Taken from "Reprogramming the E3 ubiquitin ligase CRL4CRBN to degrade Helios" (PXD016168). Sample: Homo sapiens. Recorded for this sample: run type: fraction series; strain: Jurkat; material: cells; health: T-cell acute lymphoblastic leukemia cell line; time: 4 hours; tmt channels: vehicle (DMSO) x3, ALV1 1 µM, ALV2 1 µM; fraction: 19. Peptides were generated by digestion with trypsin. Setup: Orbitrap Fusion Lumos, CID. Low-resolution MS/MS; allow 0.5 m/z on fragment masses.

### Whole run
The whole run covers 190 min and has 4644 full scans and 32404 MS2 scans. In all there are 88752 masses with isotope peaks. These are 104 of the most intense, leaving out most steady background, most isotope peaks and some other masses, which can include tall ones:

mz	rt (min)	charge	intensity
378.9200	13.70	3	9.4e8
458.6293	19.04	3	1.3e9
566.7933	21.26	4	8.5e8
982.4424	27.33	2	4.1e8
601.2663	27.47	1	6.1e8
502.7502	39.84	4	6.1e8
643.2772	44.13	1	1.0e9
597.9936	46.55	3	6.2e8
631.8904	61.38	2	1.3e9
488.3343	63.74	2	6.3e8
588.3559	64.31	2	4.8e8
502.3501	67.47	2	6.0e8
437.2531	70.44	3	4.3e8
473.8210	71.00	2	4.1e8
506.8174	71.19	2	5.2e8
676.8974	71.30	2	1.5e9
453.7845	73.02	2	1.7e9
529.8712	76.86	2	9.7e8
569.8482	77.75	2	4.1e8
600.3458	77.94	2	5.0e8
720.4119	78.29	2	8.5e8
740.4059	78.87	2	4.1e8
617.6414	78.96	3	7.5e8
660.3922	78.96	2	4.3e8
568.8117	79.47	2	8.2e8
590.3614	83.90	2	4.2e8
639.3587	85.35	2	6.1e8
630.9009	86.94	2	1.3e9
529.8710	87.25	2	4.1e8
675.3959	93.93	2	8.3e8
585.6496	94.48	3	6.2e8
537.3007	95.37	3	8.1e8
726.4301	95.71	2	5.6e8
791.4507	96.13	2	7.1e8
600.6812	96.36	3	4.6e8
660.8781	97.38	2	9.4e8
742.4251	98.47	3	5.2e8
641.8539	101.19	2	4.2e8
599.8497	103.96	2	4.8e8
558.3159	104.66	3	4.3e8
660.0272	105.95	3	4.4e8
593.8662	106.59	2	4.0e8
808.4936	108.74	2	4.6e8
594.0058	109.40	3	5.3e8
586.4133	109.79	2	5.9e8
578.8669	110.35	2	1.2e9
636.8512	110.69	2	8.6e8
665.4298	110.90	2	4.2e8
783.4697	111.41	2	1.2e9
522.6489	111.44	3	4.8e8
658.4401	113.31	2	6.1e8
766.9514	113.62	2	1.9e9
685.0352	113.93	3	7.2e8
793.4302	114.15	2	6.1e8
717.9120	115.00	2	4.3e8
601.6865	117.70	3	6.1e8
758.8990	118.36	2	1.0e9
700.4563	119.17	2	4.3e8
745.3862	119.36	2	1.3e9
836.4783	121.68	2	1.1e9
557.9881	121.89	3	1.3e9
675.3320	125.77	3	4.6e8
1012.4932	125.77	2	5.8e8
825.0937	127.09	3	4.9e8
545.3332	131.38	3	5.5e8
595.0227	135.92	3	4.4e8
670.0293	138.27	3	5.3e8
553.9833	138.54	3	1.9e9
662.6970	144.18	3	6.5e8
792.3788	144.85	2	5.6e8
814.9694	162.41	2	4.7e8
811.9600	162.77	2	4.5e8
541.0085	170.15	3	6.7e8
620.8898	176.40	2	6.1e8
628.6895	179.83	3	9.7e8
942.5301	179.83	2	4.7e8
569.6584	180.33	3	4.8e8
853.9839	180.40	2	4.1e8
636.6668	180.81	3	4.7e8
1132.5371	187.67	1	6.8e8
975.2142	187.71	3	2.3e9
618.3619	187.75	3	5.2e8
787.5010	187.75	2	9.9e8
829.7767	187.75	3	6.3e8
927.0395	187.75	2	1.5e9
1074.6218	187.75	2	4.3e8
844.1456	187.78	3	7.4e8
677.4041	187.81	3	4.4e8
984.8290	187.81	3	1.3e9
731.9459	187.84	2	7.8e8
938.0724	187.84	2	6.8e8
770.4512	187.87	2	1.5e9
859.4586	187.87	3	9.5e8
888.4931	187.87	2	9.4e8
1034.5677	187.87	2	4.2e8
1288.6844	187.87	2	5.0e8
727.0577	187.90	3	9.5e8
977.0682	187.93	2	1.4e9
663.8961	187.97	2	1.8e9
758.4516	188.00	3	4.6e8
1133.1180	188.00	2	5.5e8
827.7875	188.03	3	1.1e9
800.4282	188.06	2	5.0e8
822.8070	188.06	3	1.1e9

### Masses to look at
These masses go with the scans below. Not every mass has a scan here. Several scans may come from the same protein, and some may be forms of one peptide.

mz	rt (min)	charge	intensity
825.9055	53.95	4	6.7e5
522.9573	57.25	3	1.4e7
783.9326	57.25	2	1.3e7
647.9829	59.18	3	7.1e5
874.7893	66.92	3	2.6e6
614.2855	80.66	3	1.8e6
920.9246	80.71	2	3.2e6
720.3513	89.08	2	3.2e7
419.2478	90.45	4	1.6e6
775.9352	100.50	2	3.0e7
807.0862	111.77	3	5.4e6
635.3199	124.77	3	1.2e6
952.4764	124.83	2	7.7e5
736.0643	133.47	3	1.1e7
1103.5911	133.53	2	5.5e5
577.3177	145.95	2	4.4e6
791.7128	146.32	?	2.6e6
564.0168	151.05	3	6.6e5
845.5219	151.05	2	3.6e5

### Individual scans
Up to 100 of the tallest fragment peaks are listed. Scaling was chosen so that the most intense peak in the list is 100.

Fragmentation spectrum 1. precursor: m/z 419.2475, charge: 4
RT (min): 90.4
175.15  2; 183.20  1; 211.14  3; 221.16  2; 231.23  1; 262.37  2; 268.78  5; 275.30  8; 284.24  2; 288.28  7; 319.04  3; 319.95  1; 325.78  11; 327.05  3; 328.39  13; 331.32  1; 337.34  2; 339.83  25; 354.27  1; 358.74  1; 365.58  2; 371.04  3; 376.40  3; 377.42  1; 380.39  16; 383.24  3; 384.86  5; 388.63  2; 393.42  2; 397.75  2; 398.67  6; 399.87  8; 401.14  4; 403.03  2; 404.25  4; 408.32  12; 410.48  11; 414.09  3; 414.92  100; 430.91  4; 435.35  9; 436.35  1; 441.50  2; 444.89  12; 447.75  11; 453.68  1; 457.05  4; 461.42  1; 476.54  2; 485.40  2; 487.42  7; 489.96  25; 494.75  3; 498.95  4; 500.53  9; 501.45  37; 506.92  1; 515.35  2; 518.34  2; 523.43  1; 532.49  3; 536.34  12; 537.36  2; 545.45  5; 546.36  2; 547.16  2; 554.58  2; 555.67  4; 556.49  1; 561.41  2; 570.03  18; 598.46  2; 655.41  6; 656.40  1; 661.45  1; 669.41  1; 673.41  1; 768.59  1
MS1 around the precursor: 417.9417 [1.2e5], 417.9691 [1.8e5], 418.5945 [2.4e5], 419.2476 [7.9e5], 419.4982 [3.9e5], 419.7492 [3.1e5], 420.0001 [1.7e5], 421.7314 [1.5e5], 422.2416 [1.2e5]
ID: [TMT6plex]-YREPLIHTFLR
How sure: confident, 99%
From: Transport and Golgi organization protein 6 homolog (TANGO6, Q9C0B7)
Explained peaks: {"y2+": 288.28, "y3+": 435.35, "y4+": 536.34, "y5++": 337.34, "y8++": 498.95, "b3++": 339.83, "b5++": 444.89, "b6++": 501.45, "b7++": 570.03, "b7+++": 380.39, "y4-H2O+": 518.34, "y5-H2O++": 328.39, "y8-H2O++": 489.96, "parent-H2O++++": 414.92, "y3+ iso1": 436.35, "y4+ iso1": 537.36}

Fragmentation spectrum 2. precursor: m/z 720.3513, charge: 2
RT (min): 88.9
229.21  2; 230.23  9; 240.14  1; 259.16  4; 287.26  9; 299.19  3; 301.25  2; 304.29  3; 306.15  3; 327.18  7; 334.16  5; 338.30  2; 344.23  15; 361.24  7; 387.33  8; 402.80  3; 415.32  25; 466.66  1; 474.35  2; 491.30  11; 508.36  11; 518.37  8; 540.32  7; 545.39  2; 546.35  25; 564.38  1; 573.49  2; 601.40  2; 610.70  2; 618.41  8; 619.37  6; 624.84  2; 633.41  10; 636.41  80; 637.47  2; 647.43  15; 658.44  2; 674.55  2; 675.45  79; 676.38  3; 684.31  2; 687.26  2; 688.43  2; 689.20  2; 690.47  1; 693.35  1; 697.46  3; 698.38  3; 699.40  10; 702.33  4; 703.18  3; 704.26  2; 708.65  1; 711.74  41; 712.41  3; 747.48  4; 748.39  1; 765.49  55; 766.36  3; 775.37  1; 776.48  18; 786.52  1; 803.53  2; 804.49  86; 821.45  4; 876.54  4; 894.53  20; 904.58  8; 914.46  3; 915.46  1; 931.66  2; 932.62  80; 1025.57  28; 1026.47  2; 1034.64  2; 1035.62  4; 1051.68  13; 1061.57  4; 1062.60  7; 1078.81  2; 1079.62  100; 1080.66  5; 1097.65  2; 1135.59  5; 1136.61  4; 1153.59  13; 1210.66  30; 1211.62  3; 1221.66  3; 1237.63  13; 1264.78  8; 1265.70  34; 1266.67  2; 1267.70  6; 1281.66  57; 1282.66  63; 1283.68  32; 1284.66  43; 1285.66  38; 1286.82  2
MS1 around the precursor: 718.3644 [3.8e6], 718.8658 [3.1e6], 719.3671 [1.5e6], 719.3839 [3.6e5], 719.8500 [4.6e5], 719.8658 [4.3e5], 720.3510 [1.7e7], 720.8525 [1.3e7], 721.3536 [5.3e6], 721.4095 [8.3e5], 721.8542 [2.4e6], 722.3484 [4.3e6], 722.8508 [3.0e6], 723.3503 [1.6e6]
ID: [TMT6plex]-GQMEEQFWR
How sure: confident, 99%
From: WD repeat and HMG-box DNA-binding protein 1 (WDHD1, O75717)
Explained peaks: {"y2+": 361.24, "y3+": 508.36, "y4+": 636.41, "y5+": 765.49, "y6+": 894.53, "y7+": 1025.57, "y8+": 1153.59, "b1+": 287.26, "b2+": 415.32, "b3+": 546.35, "b4+": 675.45, "b5+": 804.49, "b6+": 932.62, "b7+": 1079.62, "b8+": 1265.70, "y2-NH3+": 344.23, "y3-NH3+": 491.30, "y4-H2O+": 618.41, "y5-H2O+": 747.48, "y6-H2O+": 876.54, "y8-H2O+": 1135.59, "b6-H2O+": 914.46, "b7-H2O+": 1061.57, "b7-NH3+": 1062.60, "a2+": 387.33, "a3+": 518.37, "a4+": 647.43, "a5+": 776.48, "a6+": 904.58, "parent-H2O++": 711.74, "y4+ iso1": 637.47, "b4+ iso1": 676.38, "y5+ iso1": 766.36, "y7+ iso1": 1026.47, "b7+ iso1": 1080.66, "b8+ iso1": 1266.67}

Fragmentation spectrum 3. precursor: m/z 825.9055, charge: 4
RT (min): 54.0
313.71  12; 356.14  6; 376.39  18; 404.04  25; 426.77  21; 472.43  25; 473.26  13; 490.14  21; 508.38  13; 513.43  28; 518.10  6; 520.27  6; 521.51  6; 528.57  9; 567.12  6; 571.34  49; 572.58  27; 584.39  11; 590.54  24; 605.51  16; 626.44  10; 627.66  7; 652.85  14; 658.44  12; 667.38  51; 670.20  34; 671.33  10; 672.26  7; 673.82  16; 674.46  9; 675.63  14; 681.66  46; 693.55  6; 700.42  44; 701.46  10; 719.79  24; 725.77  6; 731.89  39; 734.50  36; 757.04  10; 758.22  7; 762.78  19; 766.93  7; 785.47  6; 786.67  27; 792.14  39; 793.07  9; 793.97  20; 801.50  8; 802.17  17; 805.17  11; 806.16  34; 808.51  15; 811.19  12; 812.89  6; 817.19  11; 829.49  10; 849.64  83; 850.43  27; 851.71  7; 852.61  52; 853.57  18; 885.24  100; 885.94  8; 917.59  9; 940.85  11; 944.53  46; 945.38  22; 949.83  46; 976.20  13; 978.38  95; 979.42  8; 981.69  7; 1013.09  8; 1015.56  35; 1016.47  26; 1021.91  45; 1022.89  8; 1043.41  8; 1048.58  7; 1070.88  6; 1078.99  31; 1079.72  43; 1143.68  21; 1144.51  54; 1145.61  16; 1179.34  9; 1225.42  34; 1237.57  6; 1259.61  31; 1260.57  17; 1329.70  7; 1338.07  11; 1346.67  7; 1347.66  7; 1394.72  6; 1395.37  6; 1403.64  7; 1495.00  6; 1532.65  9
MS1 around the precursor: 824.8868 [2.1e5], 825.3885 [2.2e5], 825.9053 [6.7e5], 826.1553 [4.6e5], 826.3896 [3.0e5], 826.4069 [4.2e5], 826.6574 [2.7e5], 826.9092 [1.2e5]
ID: [TMT6plex]-NQVEEDAEDSGEADDEEK[TMT6plex]PEIHK[TMT6plex]
How sure: confident, 99%
From: WD repeat and HMG-box DNA-binding protein 1 (WDHD1, O75717)
Explained peaks: {"y1+": 376.39, "y2+": 513.43, "y3+": 626.44, "y5+": 852.61, "y5++": 426.77, "y6++": 605.51, "y7++": 670.20, "y8++": 734.50, "y9++": 792.14, "y10++": 849.64, "y11++": 885.24, "y11+++": 590.54, "y12++": 949.83, "y13++": 978.38, "y14++": 1021.91, "y14+++": 681.66, "y15++": 1078.99, "y15+++": 719.79, "y16++": 1143.68, "y16+++": 762.78, "y17++": 1179.34, "y17+++": 786.67, "b2+": 472.43, "b3+": 571.34, "b4+": 700.42, "b5+": 829.49, "b6+": 944.53, "b7+": 1015.56, "b8+": 1144.51, "b9+": 1259.61, "b10+": 1346.67, "b11+": 1403.64, "b12+": 1532.65, "b12++": 766.93, "b15++": 917.59, "b18++": 1225.42, "b20++": 1338.07, "b21++": 1394.72, "b11-H2O++": 693.55, "a5+": 801.50, "b4+ iso1": 701.46, "y5+ iso1": 853.57, "b6+ iso1": 945.38, "b7+ iso1": 1016.47, "b8+ iso1": 1145.61, "b9+ iso1": 1260.57, "b10+ iso1": 1347.66}

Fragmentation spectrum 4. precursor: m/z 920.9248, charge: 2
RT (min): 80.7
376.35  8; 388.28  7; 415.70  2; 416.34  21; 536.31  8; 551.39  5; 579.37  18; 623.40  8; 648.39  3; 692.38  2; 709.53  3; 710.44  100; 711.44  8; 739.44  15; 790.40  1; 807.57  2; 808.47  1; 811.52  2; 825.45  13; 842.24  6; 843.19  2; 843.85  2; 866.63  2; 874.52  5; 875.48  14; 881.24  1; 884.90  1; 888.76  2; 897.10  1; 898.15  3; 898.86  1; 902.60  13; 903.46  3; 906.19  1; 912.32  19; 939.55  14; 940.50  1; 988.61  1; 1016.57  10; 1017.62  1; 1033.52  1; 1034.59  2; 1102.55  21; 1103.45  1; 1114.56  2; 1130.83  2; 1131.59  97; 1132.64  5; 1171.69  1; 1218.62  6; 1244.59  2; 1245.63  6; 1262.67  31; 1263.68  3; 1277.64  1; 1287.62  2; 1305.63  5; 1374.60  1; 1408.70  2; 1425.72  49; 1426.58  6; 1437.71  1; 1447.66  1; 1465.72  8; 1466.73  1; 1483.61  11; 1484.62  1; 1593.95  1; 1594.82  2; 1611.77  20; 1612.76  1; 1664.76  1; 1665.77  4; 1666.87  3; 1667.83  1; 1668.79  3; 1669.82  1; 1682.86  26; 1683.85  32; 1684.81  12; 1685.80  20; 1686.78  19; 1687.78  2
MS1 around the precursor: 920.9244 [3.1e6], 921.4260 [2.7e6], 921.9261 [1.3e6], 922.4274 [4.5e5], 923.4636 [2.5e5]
ID: [TMT6plex]-WYC[Carbamidomethyl]YNDSSC[Carbamidomethyl]K[TMT6plex]
How sure: confident, 99%
From: Ubiquitin carboxyl-terminal hydrolase 32 (USP32, Q8NFA0)
Explained peaks: {"y1+": 376.35, "y2+": 536.31, "y3+": 623.40, "y4+": 710.44, "y5+": 825.45, "y6+": 939.55, "y7+": 1102.55, "y8+": 1262.67, "y9+": 1425.72, "b1+": 416.34, "b2+": 579.37, "b3+": 739.44, "b4+": 902.60, "b5+": 1016.57, "b6+": 1131.59, "b7+": 1218.62, "b8+": 1305.63, "b9+": 1465.72, "y4-H2O+": 692.38, "y8-NH3+": 1245.63, "b6-NH3+": 1114.56, "b8-H2O+": 1287.62, "b9-H2O+": 1447.66, "a1+": 388.28, "a2+": 551.39, "a4+": 874.52, "parent-H2O++": 912.32, "b4+ iso1": 903.46, "y6+ iso1": 940.50, "b5+ iso1": 1017.62, "y7+ iso1": 1103.45, "b6+ iso1": 1132.64, "y8+ iso1": 1263.68, "y9+ iso1": 1426.58, "b9+ iso1": 1466.73}

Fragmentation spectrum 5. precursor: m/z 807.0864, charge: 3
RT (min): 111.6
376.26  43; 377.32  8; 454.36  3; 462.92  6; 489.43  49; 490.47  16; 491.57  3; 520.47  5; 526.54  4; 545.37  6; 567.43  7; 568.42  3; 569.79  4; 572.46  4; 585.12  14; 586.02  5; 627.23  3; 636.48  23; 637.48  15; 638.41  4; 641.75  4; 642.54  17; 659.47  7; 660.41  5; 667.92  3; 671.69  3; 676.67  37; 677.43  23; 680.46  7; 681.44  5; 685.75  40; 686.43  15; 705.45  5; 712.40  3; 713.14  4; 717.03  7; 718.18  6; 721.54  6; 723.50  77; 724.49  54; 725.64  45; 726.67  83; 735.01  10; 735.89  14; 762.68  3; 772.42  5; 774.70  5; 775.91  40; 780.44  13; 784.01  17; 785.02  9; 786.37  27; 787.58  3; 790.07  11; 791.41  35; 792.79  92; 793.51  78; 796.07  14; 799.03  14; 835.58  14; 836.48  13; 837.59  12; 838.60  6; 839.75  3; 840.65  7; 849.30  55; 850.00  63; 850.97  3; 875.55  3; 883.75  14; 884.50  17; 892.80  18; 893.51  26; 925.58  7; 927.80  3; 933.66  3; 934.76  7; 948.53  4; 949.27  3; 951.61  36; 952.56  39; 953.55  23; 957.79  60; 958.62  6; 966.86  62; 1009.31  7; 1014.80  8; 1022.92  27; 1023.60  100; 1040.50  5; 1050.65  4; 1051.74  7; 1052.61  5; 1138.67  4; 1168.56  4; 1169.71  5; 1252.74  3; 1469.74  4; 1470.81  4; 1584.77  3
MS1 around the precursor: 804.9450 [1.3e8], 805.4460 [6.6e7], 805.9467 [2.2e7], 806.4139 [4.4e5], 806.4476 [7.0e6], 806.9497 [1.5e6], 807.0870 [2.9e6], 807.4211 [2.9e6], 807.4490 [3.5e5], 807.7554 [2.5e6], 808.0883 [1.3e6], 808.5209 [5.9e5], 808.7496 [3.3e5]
ID: [TMT6plex]-SHILEDDENSVDISM[Oxidation]LK[TMT6plex]
How sure: confident, 99%
From: WD repeat and HMG-box DNA-binding protein 1 (WDHD1, O75717)
Explained peaks: {"y1+": 376.26, "y2+": 489.43, "y3+": 636.48, "y4+": 723.50, "y6+": 951.61, "y7+": 1050.65, "b2+": 454.36, "b3+": 567.43, "b4+": 680.46, "b6++": 462.92, "b7++": 520.47, "b8+": 1168.56, "b8++": 585.12, "b10++": 685.75, "b11++": 735.01, "b12++": 792.79, "b13++": 849.30, "b14++": 892.80, "b16++": 1022.92, "y4-H2O+": 705.45, "y6-H2O+": 933.66, "b14-H2O++": 883.75, "y1+ iso1": 377.32, "y2+ iso1": 490.47, "b3+ iso1": 568.42}

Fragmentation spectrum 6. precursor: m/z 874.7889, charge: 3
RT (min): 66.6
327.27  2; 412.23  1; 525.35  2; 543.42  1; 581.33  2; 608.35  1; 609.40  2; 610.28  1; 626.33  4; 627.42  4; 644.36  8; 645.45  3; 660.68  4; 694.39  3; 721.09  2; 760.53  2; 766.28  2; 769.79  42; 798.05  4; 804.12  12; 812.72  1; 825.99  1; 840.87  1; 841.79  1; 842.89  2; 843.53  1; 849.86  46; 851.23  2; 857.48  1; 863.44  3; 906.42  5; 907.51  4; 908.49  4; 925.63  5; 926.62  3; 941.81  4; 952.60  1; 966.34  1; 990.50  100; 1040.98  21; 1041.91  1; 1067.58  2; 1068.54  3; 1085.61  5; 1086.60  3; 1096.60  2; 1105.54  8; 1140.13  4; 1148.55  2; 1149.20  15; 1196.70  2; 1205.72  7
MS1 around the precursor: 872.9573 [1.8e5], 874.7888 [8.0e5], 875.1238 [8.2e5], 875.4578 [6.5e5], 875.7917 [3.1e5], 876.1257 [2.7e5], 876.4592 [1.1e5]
ID: NVLSETPAIC[Carbamidomethyl]PPQNTENQRPK[TMT6plex]
How sure: confident, 99%
From: WD repeat and HMG-box DNA-binding protein 1 (WDHD1, O75717)
Explained peaks: {"y11++": 769.79, "y12++": 849.86, "y14++": 941.81, "y15++": 990.50, "y15+++": 660.68, "y16++": 1040.98, "y16+++": 694.39, "y17++": 1105.54, "y18++": 1148.55, "y19+++": 804.12, "b3+": 327.27, "b6+": 644.36, "b9+": 925.63, "b10+": 1085.61, "b6-H2O+": 626.33, "b6-NH3+": 627.42, "b10-H2O+": 1067.58, "b10-NH3+": 1068.54, "b6+ iso1": 645.45, "b9+ iso1": 926.62, "b10+ iso1": 1086.60}

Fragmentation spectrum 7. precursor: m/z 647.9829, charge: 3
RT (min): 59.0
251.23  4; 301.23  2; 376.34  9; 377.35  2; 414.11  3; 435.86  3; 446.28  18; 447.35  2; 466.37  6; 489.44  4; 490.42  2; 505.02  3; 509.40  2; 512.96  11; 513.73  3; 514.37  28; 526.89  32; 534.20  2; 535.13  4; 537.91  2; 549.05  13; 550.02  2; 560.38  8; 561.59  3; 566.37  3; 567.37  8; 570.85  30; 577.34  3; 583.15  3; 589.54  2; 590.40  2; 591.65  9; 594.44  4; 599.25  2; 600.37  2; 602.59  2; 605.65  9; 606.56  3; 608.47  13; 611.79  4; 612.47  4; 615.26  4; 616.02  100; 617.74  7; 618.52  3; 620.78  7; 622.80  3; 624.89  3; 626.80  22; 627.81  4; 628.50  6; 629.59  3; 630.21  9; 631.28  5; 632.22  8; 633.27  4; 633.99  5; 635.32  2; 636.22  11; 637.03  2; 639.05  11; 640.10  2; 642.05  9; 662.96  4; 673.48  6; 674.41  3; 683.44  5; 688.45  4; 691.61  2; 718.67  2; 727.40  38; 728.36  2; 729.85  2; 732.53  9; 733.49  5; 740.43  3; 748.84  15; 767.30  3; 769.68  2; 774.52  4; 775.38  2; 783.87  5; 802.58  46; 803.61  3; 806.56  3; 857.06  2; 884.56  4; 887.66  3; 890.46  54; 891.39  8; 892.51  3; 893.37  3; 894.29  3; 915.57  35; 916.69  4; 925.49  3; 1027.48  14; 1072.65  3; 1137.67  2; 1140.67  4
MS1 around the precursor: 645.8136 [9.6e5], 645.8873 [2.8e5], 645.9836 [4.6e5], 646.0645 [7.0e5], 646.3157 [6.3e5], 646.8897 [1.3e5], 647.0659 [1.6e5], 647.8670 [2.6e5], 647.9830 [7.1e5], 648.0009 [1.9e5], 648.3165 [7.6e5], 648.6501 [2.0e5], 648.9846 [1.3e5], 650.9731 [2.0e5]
ID: [TMT6plex]-TN[Deamidated]NIELHYC[Carbamidomethyl]TGAYR
How sure: confident, 98%
From: Integrator complex subunit 13 (INTS13, Q9NVM9)
Explained peaks: {"y4+": 466.37, "y5+": 567.37, "y6+": 727.40, "y7+": 890.46, "y8+": 1027.48, "y8++": 514.37, "y9+": 1140.67, "y9++": 570.85, "y10++": 635.32, "y12++": 748.84, "y13++": 806.56, "b2+": 446.28, "b3+": 560.38, "b4+": 673.48, "b5+": 802.58, "b6+": 915.57, "b7++": 526.89, "b8++": 608.47, "parent-H2O+++": 642.05, "b2+ iso1": 447.35, "b4+ iso1": 674.41, "y6+ iso1": 728.36, "b5+ iso1": 803.61, "y7+ iso1": 891.39, "b6+ iso1": 916.69}

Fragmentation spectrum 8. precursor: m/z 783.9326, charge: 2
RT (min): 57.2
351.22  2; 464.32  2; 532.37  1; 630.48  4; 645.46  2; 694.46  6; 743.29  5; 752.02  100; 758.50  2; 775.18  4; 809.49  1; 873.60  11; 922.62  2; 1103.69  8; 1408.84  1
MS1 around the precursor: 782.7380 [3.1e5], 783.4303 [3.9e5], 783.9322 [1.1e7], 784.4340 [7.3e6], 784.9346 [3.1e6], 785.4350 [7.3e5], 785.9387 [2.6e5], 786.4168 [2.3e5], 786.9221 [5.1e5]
ID: [TMT6plex]-STNILDNM[Oxidation]GK[TMT6plex]
How sure: probable, 90%
From: WD repeat and HMG-box DNA-binding protein 1 (WDHD1, O75717)
Explained peaks: {"y4+": 694.46, "y5+": 809.49, "b3+": 532.37, "b4+": 645.46, "b5+": 758.50, "b6+": 873.60, "parent-H2O++": 775.18}

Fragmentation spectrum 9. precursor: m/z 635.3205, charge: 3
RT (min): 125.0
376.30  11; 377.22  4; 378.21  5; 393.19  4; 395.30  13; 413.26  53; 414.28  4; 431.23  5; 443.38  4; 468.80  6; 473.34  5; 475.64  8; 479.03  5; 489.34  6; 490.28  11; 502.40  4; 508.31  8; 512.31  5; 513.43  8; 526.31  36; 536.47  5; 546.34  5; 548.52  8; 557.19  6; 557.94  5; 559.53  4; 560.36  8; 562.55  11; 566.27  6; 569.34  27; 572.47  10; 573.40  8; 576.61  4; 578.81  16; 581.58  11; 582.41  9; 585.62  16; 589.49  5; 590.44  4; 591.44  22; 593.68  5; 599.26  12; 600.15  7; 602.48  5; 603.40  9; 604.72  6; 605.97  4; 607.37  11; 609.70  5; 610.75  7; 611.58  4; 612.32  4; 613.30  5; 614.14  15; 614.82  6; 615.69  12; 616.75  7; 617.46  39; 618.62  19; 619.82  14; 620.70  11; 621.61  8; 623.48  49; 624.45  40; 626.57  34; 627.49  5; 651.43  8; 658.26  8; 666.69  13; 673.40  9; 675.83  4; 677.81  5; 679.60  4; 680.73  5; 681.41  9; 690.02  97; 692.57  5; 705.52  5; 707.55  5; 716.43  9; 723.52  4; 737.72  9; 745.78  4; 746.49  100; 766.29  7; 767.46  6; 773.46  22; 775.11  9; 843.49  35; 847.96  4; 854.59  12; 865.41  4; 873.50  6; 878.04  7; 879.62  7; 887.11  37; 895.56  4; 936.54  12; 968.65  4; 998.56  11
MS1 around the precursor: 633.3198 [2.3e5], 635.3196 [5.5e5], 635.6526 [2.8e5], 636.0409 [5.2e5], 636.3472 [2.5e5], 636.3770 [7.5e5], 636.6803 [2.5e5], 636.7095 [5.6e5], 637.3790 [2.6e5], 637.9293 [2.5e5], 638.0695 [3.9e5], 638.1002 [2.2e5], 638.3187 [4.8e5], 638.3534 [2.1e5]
ID: [TMT6plex]-MEPADYNSQIIGHSI
How sure: confident, 99%
From: Nuclear receptor subfamily 2 group C member 1 (NR2C1, P13056)
Explained peaks: {"y4+": 413.26, "y5+": 526.31, "y8+": 854.59, "y9+": 968.65, "b2+": 490.28, "b5+": 773.46, "b6+": 936.54, "b10++": 690.02, "b11++": 746.49, "b12++": 775.11, "b13++": 843.49, "b14++": 887.11, "y4-H2O+": 395.30, "y5-H2O+": 508.31, "b8-H2O++": 560.36, "b8++ or b3-H2O+": 569.34, "y4+ iso1": 414.28}

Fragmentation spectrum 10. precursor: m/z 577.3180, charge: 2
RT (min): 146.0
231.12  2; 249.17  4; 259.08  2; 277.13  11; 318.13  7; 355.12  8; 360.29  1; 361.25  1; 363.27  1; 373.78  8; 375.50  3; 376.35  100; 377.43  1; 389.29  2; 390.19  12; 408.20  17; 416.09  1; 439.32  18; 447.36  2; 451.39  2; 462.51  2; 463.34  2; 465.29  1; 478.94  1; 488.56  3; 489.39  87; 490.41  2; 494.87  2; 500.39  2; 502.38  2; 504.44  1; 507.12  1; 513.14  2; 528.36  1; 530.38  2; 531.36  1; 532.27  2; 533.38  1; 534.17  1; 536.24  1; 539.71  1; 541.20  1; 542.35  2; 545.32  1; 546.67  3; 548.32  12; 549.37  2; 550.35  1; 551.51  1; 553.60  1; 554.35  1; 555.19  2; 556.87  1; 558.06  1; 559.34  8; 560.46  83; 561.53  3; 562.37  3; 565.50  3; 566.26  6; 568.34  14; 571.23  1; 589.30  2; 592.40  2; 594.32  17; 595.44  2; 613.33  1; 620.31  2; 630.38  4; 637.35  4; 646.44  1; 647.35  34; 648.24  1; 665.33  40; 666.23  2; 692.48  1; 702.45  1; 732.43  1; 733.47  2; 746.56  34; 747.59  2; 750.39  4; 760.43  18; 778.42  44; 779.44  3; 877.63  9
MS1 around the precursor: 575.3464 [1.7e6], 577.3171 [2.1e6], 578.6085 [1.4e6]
ID: EFMWALK[TMT6plex]
How sure: confident, 99%
From: Myotrophin (MTPN, P58546)
Explained peaks: {"y1+": 376.35, "y2+": 489.39, "y3+": 560.46, "y4+": 746.56, "y4++": 373.78, "y5+": 877.63, "y5++": 439.32, "b2+": 277.13, "b3+": 408.20, "b4+": 594.32, "b5+": 665.33, "b6+": 778.42, "y3-H2O+": 542.35, "b3-H2O+": 390.19, "b5-H2O+": 647.35, "b6-H2O+": 760.43, "a2+": 249.17, "a4+": 566.26, "a5+": 637.35, "a6+": 750.39, "parent-H2O++": 568.34, "y1+ iso1": 377.43, "y2+ iso1": 490.41, "y3+ iso1": 561.53, "b4+ iso1": 595.44, "b5-H2O+ iso1": 648.24, "b5+ iso1": 666.23, "y4+ iso1": 747.59, "b6+ iso1": 779.44}

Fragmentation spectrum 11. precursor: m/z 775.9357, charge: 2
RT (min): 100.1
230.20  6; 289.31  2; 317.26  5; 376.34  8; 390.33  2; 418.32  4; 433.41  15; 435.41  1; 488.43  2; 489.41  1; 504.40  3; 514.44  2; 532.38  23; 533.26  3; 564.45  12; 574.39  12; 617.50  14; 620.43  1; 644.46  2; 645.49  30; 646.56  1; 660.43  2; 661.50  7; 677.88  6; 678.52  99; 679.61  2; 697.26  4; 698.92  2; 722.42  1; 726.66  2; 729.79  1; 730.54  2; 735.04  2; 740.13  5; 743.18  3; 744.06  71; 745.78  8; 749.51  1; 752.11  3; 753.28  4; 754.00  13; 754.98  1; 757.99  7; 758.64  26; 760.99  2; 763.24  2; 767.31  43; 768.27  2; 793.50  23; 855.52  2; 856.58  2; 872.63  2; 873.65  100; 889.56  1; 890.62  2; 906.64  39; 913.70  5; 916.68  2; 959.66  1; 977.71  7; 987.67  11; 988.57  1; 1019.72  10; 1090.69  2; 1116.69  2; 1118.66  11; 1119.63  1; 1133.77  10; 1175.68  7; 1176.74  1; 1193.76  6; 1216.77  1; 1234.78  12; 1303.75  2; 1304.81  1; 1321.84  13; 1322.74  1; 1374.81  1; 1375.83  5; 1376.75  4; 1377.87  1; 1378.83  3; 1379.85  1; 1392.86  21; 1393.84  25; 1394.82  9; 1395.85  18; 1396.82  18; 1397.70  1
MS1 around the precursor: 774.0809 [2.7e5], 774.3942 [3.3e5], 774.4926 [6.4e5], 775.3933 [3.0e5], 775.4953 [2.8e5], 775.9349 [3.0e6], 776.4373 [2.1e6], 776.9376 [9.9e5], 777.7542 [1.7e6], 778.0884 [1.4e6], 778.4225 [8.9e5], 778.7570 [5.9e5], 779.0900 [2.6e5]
Relative to scan 8, this peptide measures about 15.99 Da lighter. Recurring here: that scan's b3+, b4+, b5+ and b6+. Moved by the same mass: scan 8's y4+ to 678.52, y5+ to 793.50.
ID: [TMT6plex]-STNILDNMGK[TMT6plex]
How sure: confident, 99%
From: WD repeat and HMG-box DNA-binding protein 1 (WDHD1, O75717)
Explained peaks: {"y1+": 376.34, "y2+": 433.41, "y3+": 564.45, "y4+": 678.52, "y5+": 793.50, "y6+": 906.64, "y7+": 1019.72, "y8+": 1133.77, "y9+": 1234.78, "b1+": 317.26, "b2+": 418.32, "b3+": 532.38, "b4+": 645.49, "b5+": 758.64, "b6+": 873.65, "b7+": 987.67, "b8+": 1118.66, "b9+": 1175.68, "y4-NH3+": 661.50, "y8-NH3+": 1116.69, "b3-H2O+": 514.44, "b6-NH3+": 856.58, "a3+": 504.40, "a4+": 617.50, "a5+": 730.54, "a8+": 1090.69, "parent-H2O++": 767.31, "b3+ iso1": 533.26, "b4+ iso1": 646.56, "y4+ iso1": 679.61, "b7+ iso1": 988.57, "b8+ iso1": 1119.63, "b9+ iso1": 1176.74}

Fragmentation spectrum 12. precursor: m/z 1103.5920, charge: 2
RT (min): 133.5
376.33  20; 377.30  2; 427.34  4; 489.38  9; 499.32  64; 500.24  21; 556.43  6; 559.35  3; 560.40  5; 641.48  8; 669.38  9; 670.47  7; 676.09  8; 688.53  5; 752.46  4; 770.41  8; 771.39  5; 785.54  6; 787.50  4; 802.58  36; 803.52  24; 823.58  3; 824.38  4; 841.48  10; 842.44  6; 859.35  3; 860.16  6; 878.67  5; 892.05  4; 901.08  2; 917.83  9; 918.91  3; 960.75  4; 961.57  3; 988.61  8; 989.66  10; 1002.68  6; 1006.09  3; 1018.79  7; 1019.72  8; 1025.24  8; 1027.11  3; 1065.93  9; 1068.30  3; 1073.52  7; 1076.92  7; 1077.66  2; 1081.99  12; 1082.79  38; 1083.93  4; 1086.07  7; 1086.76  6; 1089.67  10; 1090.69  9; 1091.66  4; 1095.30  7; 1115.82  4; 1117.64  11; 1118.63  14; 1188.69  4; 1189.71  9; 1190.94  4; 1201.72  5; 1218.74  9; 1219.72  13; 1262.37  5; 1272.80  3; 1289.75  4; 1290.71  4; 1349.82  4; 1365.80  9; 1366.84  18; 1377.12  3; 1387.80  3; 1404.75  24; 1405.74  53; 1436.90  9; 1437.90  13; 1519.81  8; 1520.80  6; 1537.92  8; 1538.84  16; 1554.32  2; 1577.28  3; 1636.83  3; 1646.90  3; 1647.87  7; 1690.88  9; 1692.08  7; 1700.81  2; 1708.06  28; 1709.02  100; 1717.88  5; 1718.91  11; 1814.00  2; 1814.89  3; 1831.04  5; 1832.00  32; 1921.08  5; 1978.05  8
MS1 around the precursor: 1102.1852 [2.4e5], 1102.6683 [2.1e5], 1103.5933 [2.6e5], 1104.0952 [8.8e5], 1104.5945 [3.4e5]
ID: [TMT6plex]-GPDGLTAFEATDNQAIK[TMT6plex]
How sure: confident, 99%
From: Myotrophin (MTPN, P58546)
Explained peaks: {"y1+": 376.33, "y2+": 489.38, "y3+": 560.40, "y4+": 688.53, "y5+": 802.58, "y8+": 1089.67, "y9+": 1218.74, "y10+": 1365.80, "y11+": 1436.90, "y12+": 1537.92, "y14+": 1708.06, "b3+": 499.32, "b4+": 556.43, "b5+": 669.38, "b6+": 770.41, "b7+": 841.48, "b8+": 988.61, "b9+": 1117.64, "b10+": 1188.69, "b11+": 1289.75, "b12+": 1404.75, "b14+": 1646.90, "b15+": 1717.88, "b16+": 1831.04, "y5-NH3+": 785.54, "y9-NH3+": 1201.72, "y12-H2O+": 1519.81, "y14-NH3+": 1690.88, "b6-H2O+": 752.46, "b7-H2O+": 823.58, "b15-NH3+": 1700.81, "b16-NH3+": 1814.00, "a5+": 641.48, "y1+ iso1": 377.30, "b3+ iso1": 500.24, "b6+ iso1": 771.39, "b7+ iso1": 842.44, "y14-NH3+ iso1": 1692.08, "b16-NH3+ iso1": 1814.89}

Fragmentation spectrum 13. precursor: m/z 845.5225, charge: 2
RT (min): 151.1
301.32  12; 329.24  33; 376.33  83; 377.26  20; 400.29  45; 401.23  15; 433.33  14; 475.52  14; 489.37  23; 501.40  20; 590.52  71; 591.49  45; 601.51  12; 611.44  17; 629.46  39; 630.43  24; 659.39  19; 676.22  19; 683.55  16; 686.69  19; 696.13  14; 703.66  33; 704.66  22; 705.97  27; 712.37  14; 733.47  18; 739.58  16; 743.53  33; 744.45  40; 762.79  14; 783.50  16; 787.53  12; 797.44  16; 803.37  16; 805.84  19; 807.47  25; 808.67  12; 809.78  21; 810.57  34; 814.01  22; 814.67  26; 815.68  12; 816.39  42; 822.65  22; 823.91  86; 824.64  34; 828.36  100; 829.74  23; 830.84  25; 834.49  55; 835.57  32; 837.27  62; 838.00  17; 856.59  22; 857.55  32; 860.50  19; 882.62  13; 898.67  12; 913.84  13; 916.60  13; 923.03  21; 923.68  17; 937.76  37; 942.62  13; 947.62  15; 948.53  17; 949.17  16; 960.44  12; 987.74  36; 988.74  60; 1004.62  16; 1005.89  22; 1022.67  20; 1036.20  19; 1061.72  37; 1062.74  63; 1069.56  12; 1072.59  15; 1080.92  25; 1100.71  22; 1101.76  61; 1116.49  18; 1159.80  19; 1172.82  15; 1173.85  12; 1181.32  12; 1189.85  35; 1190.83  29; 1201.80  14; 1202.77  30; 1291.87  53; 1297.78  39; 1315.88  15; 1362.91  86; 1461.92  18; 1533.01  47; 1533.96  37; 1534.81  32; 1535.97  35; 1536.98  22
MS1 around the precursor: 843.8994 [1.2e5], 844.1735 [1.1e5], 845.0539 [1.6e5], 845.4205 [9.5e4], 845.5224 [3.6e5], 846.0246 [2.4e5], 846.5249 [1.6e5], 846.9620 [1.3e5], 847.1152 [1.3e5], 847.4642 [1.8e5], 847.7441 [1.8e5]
ID: [TMT6plex]-VATQGGIMITIK[TMT6plex]
How sure: confident, 99%
From: Transport and Golgi organization protein 6 homolog (TANGO6, Q9C0B7)
Explained peaks: {"y1+": 376.33, "y2+": 489.37, "y3+": 590.52, "y4+": 703.66, "y5+": 834.49, "y6+": 947.62, "y7+": 1004.62, "y8+": 1061.72, "y9+": 1189.85, "b1+": 329.24, "b2+": 400.29, "b3+": 501.40, "b4+": 629.46, "b6+": 743.53, "b7+": 856.59, "b9+": 1100.71, "b10+": 1201.80, "b4-H2O+": 611.44, "a1+": 301.32, "a4+": 601.51, "y1+ iso1": 377.26, "b2+ iso1": 401.23, "y5+ iso1": 835.57, "y9+ iso1": 1190.83}

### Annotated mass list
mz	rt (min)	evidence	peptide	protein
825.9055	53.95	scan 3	[TMT6plex]-NQVEEDAEDSGEADDEEK[TMT6plex]PEIHK[TMT6plex]	WDHD1
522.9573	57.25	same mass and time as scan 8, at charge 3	[TMT6plex]-STNILDNM[Oxidation]GK[TMT6plex]	WDHD1
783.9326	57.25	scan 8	[TMT6plex]-STNILDNM[Oxidation]GK[TMT6plex]	WDHD1
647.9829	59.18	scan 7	[TMT6plex]-TN[Deamidated]NIELHYC[Carbamidomethyl]TGAYR	INTS13
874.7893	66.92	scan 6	NVLSETPAIC[Carbamidomethyl]PPQNTENQRPK[TMT6plex]	WDHD1
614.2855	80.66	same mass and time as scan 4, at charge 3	[TMT6plex]-WYC[Carbamidomethyl]YNDSSC[Carbamidomethyl]K[TMT6plex]	USP32
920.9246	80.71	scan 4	[TMT6plex]-WYC[Carbamidomethyl]YNDSSC[Carbamidomethyl]K[TMT6plex]	USP32
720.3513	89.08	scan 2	[TMT6plex]-GQMEEQFWR	WDHD1
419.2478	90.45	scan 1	[TMT6plex]-YREPLIHTFLR	TANGO6
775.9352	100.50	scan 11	[TMT6plex]-STNILDNMGK[TMT6plex]	WDHD1
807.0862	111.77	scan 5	[TMT6plex]-SHILEDDENSVDISM[Oxidation]LK[TMT6plex]	WDHD1
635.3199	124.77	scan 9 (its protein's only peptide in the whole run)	[TMT6plex]-MEPADYNSQIIGHSI	NR2C1 (rests on one peptide)
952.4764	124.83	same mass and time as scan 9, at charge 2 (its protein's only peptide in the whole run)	[TMT6plex]-MEPADYNSQIIGHSI	NR2C1 (rests on one peptide)
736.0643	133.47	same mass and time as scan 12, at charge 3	[TMT6plex]-GPDGLTAFEATDNQAIK[TMT6plex]	MTPN
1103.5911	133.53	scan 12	[TMT6plex]-GPDGLTAFEATDNQAIK[TMT6plex]	MTPN
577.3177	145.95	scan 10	EFMWALK[TMT6plex]	MTPN
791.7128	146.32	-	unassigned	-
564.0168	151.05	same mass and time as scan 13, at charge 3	[TMT6plex]-VATQGGIMITIK[TMT6plex]	TANGO6
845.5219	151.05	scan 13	[TMT6plex]-VATQGGIMITIK[TMT6plex]	TANGO6

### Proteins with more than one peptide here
- Scans 1 and 13: 2 peptides of Transport and Golgi organization protein 6 homolog (TANGO6, Q9C0B7). These scans cover residues 541-552 and 954-964 of its 1094 residues.
- Scans 2, 3, 5, 6, 8 and 11: 5 peptides of WD repeat and HMG-box DNA-binding protein 1 (WDHD1, O75717). These scans cover residues 374-390, 723-731, 859-881, 932-941 and 999-1019 of its 1129 residues.
- Scans 10 and 12: 2 peptides of Myotrophin (MTPN, P58546). These scans cover residues 5-11 and 98-114 of its 118 residues.